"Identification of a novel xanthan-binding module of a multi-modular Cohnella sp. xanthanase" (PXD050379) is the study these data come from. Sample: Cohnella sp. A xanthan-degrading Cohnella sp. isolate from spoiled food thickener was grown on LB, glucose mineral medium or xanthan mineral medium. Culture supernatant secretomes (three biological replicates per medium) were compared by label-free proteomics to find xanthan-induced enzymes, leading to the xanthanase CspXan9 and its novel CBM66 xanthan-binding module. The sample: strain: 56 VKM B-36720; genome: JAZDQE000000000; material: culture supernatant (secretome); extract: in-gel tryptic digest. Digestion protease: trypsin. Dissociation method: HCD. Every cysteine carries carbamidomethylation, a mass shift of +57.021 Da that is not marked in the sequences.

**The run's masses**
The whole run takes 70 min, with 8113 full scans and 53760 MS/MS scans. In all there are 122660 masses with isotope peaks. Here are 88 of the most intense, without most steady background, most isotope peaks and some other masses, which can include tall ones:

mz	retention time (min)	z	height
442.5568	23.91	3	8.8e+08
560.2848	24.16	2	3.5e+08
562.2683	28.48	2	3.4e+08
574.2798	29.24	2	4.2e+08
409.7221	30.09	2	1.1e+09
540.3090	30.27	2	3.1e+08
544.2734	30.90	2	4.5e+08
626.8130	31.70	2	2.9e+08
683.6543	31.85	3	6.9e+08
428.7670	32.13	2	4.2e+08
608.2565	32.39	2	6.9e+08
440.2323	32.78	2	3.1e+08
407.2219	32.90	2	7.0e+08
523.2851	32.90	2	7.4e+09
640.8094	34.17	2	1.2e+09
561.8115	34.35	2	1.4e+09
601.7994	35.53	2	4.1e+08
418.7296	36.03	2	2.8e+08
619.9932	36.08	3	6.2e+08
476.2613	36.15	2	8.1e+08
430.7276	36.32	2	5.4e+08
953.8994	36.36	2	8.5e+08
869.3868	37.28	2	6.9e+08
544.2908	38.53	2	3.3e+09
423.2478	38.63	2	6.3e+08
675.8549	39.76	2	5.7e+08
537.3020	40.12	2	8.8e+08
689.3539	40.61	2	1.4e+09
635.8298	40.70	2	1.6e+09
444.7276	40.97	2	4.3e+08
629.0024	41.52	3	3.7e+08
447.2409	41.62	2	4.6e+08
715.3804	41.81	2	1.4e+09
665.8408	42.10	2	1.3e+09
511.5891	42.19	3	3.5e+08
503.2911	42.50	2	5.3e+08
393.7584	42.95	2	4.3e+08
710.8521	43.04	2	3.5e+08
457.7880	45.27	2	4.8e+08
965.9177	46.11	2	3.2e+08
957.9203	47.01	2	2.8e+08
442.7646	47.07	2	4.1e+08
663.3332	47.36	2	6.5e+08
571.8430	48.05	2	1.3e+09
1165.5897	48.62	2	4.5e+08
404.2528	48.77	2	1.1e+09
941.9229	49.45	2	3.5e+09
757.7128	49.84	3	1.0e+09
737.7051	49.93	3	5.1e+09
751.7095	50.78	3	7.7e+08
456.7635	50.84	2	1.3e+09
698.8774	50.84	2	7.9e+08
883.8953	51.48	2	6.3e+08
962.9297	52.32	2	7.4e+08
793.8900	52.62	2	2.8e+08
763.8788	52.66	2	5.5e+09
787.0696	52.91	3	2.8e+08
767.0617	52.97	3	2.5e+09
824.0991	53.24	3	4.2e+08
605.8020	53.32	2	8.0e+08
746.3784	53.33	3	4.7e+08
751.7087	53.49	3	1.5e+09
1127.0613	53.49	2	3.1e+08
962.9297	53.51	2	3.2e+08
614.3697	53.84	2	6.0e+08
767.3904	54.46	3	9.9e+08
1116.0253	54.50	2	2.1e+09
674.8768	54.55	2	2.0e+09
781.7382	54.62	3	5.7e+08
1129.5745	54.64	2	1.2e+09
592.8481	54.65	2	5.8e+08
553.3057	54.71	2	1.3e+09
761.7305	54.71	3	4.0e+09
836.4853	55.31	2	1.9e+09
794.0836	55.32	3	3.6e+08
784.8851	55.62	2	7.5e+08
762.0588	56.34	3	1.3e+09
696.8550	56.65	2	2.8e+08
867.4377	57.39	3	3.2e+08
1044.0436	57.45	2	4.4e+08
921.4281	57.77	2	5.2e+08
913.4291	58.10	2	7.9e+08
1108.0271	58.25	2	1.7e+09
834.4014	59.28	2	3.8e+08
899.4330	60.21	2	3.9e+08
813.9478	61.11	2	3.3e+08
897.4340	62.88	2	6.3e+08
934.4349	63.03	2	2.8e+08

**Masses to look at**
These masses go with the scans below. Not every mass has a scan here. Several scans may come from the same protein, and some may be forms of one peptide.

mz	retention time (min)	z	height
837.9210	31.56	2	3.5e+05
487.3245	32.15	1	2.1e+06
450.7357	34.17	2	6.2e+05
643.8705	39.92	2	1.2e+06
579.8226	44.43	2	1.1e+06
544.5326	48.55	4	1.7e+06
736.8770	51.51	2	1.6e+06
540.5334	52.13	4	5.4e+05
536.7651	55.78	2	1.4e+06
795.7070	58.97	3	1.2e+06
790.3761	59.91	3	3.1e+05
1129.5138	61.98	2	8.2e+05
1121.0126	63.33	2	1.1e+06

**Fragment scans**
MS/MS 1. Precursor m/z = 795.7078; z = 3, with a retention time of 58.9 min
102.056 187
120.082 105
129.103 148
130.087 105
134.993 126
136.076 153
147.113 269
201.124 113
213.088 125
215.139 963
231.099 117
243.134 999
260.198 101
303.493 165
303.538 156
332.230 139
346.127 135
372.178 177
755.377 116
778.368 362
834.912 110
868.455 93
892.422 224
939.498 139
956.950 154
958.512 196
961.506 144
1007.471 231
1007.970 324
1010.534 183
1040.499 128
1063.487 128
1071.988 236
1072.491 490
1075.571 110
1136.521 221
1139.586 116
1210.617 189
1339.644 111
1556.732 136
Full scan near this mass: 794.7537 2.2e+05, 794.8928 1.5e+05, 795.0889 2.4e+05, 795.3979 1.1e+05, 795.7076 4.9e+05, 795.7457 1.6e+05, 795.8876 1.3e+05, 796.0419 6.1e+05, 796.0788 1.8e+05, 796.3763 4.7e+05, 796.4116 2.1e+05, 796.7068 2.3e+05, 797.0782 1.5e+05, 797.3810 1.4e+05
Peak annotations: 147.11 -> y1+, 332.23 -> y3+, 755.38 -> y6+, 868.46 -> y7+, 939.50 -> y8+, 1010.53 -> y9+, 1139.59 -> y10+, 1210.62 -> y11+, 1339.64 -> y12+, 778.37 -> y14++, 834.91 -> y15++, 892.42 -> y16++, 956.95 -> y17++, 1007.47 -> y18++, 1071.99 -> y19++, 1136.52 -> y20++, 243.13 -> b2+, 372.18 -> b3+, 129.10 -> y1-H2O+, 130.09 -> y1-NH3+, 1063.49 -> y19-NH3++, 215.14 -> a2+, 201.12 -> int IS, 213.09 -> int ET-H2O, 231.10 -> int ET, 346.13 -> int TED, 102.06 -> immonium E, 120.08 -> immonium F, 1007.97 -> y18++ isotope, 1072.49 -> y19++ isotope
Assignment: IEETEDISEEAEAALM(ox)EFGKK (99%)

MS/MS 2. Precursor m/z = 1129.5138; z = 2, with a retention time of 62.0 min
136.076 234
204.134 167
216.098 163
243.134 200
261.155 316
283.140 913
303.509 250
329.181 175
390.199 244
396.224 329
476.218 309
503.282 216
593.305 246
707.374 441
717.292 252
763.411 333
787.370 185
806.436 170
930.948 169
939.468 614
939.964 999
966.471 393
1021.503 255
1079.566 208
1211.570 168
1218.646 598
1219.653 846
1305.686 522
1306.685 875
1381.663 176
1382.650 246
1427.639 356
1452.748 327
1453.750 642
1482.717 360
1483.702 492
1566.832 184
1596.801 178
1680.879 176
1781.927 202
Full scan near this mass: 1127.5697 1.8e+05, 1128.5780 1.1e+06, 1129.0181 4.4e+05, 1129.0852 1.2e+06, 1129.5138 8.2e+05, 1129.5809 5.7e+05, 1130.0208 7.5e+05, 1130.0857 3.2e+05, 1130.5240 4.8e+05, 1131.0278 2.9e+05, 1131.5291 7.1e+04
Peak annotations: 204.13 -> y2+, 1211.57 -> y11+, 1427.64 -> y13+, 243.13 -> b2+, 717.29 -> b6+
Assignment: IEETEDISEEAEAALM(ox)EFGK picked at isotope +1 (75%)

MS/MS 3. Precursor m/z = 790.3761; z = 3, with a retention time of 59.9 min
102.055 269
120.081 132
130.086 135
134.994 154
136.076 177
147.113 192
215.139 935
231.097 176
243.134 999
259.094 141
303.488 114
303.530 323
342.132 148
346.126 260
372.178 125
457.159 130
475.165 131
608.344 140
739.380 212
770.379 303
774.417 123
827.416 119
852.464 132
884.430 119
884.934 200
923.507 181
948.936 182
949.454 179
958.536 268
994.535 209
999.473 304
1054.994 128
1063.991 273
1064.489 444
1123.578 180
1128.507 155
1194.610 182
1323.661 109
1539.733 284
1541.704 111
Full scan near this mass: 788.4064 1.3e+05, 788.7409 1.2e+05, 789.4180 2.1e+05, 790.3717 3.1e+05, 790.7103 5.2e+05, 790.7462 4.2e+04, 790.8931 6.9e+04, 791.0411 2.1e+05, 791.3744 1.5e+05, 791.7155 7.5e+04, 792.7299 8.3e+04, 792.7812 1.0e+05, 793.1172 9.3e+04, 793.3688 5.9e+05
Compared with scan 1, this peptide measures about 16.00 Da lighter. Shared peaks include that scan's b2+, b3+ and y1+. Shifted by that mass: that scan's y6+ to 739.38, y7+ to 852.46, y8+ to 923.51, y9+ to 994.54, y10+ to 1123.58.
Peak annotations: 147.11 -> y1+, 608.34 -> y5+, 739.38 -> y6+, 852.46 -> y7+, 923.51 -> y8+, 994.54 -> y9+, 1123.58 -> y10+, 1194.61 -> y11+, 1323.66 -> y12+, 1539.73 -> y14+, 770.38 -> y14++, 884.43 -> y16++, 948.94 -> y17++, 999.47 -> y18++, 1063.99 -> y19++, 1128.51 -> y20++, 243.13 -> b2+, 372.18 -> b3+, 130.09 -> y1-NH3+, 1054.99 -> y19-H2O++, 215.14 -> a2+, 231.10 -> int ET, 259.09 -> int EE, 346.13 -> int TED, 475.17 -> int ETED, 102.06 -> immonium E, 120.08 -> immonium F, 884.93 -> y16++ isotope, 1064.49 -> y19++ isotope
Assignment: IEETEDISEEAEAALMEFGKK (99%)

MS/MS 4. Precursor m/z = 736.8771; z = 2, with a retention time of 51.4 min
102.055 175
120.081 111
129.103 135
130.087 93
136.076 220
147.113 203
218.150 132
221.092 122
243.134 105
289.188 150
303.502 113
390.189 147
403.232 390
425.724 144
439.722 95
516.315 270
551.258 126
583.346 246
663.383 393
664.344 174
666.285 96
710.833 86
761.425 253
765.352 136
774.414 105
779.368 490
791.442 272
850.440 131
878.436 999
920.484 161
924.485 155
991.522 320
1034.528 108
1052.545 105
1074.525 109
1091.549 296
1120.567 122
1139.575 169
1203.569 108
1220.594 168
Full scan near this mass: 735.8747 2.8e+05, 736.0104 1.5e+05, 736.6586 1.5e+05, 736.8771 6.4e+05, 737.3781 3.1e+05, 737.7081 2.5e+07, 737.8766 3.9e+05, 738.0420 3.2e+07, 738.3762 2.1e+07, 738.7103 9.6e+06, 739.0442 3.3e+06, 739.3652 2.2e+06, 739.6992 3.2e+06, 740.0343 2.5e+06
Peak annotations: 147.11 -> y1+, 761.43 -> y7+, 924.49 -> y8+, 1052.55 -> y10+, 1139.58 -> y11+, 221.09 -> b2+, 129.10 -> y1-H2O+, 130.09 -> y1-NH3+, 1034.53 -> y10-H2O+, 102.06 -> immonium E, 120.08 -> immonium F, 136.08 -> immonium Y
Assignment: YGLSGAYPAAEFVK (90%)
Probably co-isolated: LGEHNIDVLEGNEQFINAAK, charge 3, m/z 737.71; its peaks: 218.15 -> y2+, 289.19 -> y3+, 403.23 -> y4+, 516.32 -> y5+, 551.26 -> b5+, 663.38 -> y6+, 664.34 -> b6+, 779.37 -> b7+, 791.44 -> y7+, 878.44 -> b8+, 920.48 -> y8+, 991.52 -> b9+, 1091.55 -> y10+, 1120.57 -> b10+, 1220.59 -> y11+

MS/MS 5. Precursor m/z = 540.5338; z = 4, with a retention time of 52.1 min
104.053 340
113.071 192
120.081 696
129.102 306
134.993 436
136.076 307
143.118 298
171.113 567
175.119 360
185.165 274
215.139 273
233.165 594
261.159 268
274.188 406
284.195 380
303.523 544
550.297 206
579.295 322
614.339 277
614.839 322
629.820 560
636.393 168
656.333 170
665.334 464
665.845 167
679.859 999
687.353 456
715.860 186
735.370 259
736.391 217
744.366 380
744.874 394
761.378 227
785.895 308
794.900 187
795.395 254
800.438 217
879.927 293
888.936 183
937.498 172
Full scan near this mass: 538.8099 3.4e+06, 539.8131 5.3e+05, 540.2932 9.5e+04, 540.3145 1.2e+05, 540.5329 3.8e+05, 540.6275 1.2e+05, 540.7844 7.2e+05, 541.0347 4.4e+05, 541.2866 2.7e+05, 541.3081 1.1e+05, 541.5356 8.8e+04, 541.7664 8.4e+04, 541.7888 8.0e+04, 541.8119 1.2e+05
Peak annotations: 175.12 -> y1+, 274.19 -> y2+, 550.30 -> y4+, 687.35 -> y5+, 800.44 -> y6+, 937.50 -> y7+, 579.30 -> y9++, 629.82 -> y10++, 665.33 -> y11++, 715.86 -> y12++, 744.37 -> y13++, 794.90 -> y14++, 888.94 -> y16++, 171.11 -> b2+, 284.20 -> b3+, 656.33 -> y11-H2O++, 735.37 -> y13-H2O++, 785.90 -> y14-H2O++, 879.93 -> y16-H2O++, 143.12 -> a2+, 104.05 -> immonium M, 120.08 -> immonium F, 136.08 -> immonium Y, 744.87 -> y13++ isotope, 795.40 -> y14++ isotope
Assignment: IGLVGMTGTATGYHLHFEVR (99%)

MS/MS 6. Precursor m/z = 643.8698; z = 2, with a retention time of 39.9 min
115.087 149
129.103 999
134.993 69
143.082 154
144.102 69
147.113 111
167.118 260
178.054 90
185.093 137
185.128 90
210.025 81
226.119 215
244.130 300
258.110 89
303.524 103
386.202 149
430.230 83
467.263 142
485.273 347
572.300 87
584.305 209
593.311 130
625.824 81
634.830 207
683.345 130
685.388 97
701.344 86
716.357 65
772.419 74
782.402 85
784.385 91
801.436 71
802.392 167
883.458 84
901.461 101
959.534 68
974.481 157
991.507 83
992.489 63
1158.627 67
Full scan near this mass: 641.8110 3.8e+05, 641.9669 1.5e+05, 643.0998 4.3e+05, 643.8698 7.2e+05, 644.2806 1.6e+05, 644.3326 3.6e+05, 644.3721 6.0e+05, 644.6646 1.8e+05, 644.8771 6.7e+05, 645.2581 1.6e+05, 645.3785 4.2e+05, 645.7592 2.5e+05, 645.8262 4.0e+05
Peak annotations: 147.11 -> y1+, 959.53 -> y9+, 1158.63 -> y11+, 129.10 -> y1-H2O+
Assignment: KAQVEVDLASVK (85%)

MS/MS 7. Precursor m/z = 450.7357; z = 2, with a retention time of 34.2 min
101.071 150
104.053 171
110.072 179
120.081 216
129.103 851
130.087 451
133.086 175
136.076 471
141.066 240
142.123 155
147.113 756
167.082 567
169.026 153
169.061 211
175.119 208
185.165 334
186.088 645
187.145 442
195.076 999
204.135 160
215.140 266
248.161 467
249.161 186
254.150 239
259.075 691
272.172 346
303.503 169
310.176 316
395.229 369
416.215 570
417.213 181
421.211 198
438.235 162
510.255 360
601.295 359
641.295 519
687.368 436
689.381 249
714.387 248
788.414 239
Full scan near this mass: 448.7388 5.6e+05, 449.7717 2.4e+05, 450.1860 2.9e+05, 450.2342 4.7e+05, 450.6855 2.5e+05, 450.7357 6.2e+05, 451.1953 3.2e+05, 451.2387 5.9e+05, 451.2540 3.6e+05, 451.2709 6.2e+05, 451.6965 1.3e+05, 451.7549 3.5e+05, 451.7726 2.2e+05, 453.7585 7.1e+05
Peak annotations: 147.11 -> y1+, 310.18 -> y2+, 438.24 -> y3+, 601.30 -> y4+, 714.39 -> y5+, 186.09 -> b2+, 129.10 -> y1-H2O+, 130.09 -> y1-NH3+, 421.21 -> y3-NH3+, 169.06 -> b2-NH3+, 101.07 -> immonium Q, 136.08 -> immonium Y
Assignment: ANIYQYK picked at isotope +1 (99%)

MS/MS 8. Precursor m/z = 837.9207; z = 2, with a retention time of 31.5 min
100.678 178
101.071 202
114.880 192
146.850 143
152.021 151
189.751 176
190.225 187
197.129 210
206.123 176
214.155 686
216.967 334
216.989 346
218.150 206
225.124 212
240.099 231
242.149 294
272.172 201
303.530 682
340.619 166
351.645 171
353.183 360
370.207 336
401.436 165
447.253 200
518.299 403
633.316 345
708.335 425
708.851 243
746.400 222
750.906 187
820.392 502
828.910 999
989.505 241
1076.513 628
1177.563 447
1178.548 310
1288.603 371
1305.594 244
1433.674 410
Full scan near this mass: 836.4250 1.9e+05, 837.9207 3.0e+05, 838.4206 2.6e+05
Peak annotations: 218.15 -> y2+, 447.25 -> y4+, 518.30 -> y5+, 633.32 -> y6+, 746.40 -> y7+, 1076.51 -> y10+, 1177.56 -> y11+, 1433.67 -> y13+, 242.15 -> b2+, 370.21 -> b3+, 1288.60 -> y12-NH3+, 708.34 -> y13-H2O++, 225.12 -> b2-NH3+, 353.18 -> b3-NH3+, 101.07 -> a1+, 214.16 -> a2+, 828.91 -> prec-H2O++
Assignment: QIQQTSDQLDATQAK (99%)

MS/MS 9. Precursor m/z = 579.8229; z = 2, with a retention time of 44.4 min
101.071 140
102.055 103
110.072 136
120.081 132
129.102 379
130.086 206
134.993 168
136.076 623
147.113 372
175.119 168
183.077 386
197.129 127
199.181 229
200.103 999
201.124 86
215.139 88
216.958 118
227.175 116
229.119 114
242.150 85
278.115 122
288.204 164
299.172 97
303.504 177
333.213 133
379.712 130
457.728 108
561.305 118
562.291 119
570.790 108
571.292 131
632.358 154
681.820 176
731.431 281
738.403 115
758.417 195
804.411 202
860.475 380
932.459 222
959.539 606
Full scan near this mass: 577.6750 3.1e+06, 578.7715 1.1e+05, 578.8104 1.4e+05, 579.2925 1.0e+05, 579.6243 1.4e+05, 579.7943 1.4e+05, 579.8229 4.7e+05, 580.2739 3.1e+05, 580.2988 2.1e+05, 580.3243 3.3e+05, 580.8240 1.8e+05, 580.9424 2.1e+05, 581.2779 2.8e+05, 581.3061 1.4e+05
Peak annotations: 147.11 -> y1+, 333.21 -> y3+, 632.36 -> y6+, 731.43 -> y7+, 860.48 -> y8+, 959.54 -> y9+, 200.10 -> b2+, 299.17 -> b3+, 129.10 -> y1-H2O+, 130.09 -> y1-NH3+, 183.08 -> b2-NH3+, 201.12 -> int VE-CO, 229.12 -> int VE, 101.07 -> immonium Q, 102.06 -> immonium E
Assignment: AQVEVDLASVK (99%)

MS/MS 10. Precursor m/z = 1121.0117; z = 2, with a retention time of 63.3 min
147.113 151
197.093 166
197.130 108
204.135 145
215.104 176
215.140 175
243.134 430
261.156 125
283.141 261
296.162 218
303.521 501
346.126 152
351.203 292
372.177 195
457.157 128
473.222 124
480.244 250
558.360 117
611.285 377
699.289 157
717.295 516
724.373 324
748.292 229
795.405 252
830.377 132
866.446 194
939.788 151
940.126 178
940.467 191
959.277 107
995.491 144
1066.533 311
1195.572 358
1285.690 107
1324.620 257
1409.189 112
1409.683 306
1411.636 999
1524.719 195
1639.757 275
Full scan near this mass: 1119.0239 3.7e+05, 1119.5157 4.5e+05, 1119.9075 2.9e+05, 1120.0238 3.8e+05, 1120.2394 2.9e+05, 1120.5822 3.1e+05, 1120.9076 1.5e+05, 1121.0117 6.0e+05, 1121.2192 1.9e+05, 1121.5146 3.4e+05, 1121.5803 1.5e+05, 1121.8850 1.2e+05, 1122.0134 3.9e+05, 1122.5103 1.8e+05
Against scan 3, this peptide measures about 128.10 Da lighter. Shared peaks include that scan's b2+, b3+ and y1+. Moved by the same mass: that scan's y5+ to 480.24 (y4+ here), y6+ to 611.29 (y5+ here), y7+ to 724.37 (y6+ here), y8+ to 795.41 (y7+ here), y9+ to 866.45 (y8+ here).
Peak annotations: 147.11 -> y1+, 204.14 -> y2+, 351.20 -> y3+, 480.24 -> y4+, 611.29 -> y5+, 724.37 -> y6+, 795.41 -> y7+, 866.45 -> y8+, 995.49 -> y9+, 1066.53 -> y10+, 1195.57 -> y11+, 1324.62 -> y12+, 1411.64 -> y13+, 1524.72 -> y14+, 1639.76 -> y15+, 243.13 -> b2+, 372.18 -> b3+, 473.22 -> b4+, 717.30 -> b6+, 830.38 -> b7+, 699.29 -> b6-H2O+, 215.14 -> a2+, 346.13 -> int TED
Assignment: IEETEDISEEAEAALMEFGK (99%)

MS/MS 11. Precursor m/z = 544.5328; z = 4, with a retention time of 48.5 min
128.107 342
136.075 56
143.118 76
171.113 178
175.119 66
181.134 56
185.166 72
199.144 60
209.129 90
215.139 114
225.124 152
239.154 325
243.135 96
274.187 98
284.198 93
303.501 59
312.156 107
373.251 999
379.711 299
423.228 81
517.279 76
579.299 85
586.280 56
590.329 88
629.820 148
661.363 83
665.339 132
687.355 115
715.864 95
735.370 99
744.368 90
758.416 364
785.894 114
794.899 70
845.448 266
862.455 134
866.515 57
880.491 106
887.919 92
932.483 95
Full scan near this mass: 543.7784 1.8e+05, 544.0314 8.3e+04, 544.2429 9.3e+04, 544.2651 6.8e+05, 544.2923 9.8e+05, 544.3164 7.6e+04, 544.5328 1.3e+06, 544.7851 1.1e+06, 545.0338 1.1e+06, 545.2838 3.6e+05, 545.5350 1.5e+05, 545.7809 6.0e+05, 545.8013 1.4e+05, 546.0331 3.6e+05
Relative to scan 5, the neutral mass is about 16.00 Da heavier. Recurring here: that scan's y2+, y5+, y9++, y10++, y11++, y12++, y13++ and y14++.
Peak annotations: 175.12 -> y1+, 274.19 -> y2+, 687.36 -> y5+, 579.30 -> y9++, 629.82 -> y10++, 665.34 -> y11++, 715.86 -> y12++, 744.37 -> y13++, 794.90 -> y14++, 171.11 -> b2+, 284.20 -> b3+, 735.37 -> y13-H2O++, 785.89 -> y14-H2O++, 887.92 -> y16-H2O++, 143.12 -> a2+, 136.08 -> immonium Y
Assignment: IGLVGM(ox)TGTATGYHLHFEVR (99%)

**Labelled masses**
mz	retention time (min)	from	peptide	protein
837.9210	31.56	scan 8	QIQQTSDQLDATQAK	Peptidoglycan DD-metalloendopeptidase family protein (A0ABT6TVN8)
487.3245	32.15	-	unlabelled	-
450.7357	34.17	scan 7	ANIYQYK picked at isotope +1	DUF1906 domain-containing protein (A0ABT6TNW7)
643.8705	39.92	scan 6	KAQVEVDLASVK	Peptidoglycan DD-metalloendopeptidase family protein (A0ABT6TVN8)
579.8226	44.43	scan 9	AQVEVDLASVK	Peptidoglycan DD-metalloendopeptidase family protein (A0ABT6TVN8)
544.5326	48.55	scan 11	IGLVGM(ox)TGTATGYHLHFEVR	Peptidoglycan DD-metalloendopeptidase family protein (A0ABT6TVN8)
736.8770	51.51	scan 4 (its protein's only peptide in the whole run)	YGLSGAYPAAEFVK	DsbA family oxidoreductase (A0ABT6TTP0) (rests on one peptide)
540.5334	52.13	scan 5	IGLVGMTGTATGYHLHFEVR	Peptidoglycan DD-metalloendopeptidase family protein (A0ABT6TVN8)
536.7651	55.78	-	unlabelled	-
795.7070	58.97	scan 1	IEETEDISEEAEAALM(ox)EFGKK	Peptidoglycan DD-metalloendopeptidase family protein (A0ABT6TVN8)
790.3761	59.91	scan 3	IEETEDISEEAEAALMEFGKK	Peptidoglycan DD-metalloendopeptidase family protein (A0ABT6TVN8)
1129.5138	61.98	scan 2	IEETEDISEEAEAALM(ox)EFGK picked at isotope +1 (uncertain)	Peptidoglycan DD-metalloendopeptidase family protein (A0ABT6TVN8), if the peptide is right
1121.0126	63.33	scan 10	IEETEDISEEAEAALMEFGK	Peptidoglycan DD-metalloendopeptidase family protein (A0ABT6TVN8)

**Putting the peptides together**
- Scans 1, 3, 5, 6, 8, 9, 10 and 11: 6 peptides of Peptidoglycan DD-metalloendopeptidase family protein (KB449_36025, A0ABT6TVN8, Cohnella hashimotonis). These scans cover residues 78-92, 181-192, 223-243 and 360-379 of its 392 residues. Scan 2 may belong here too.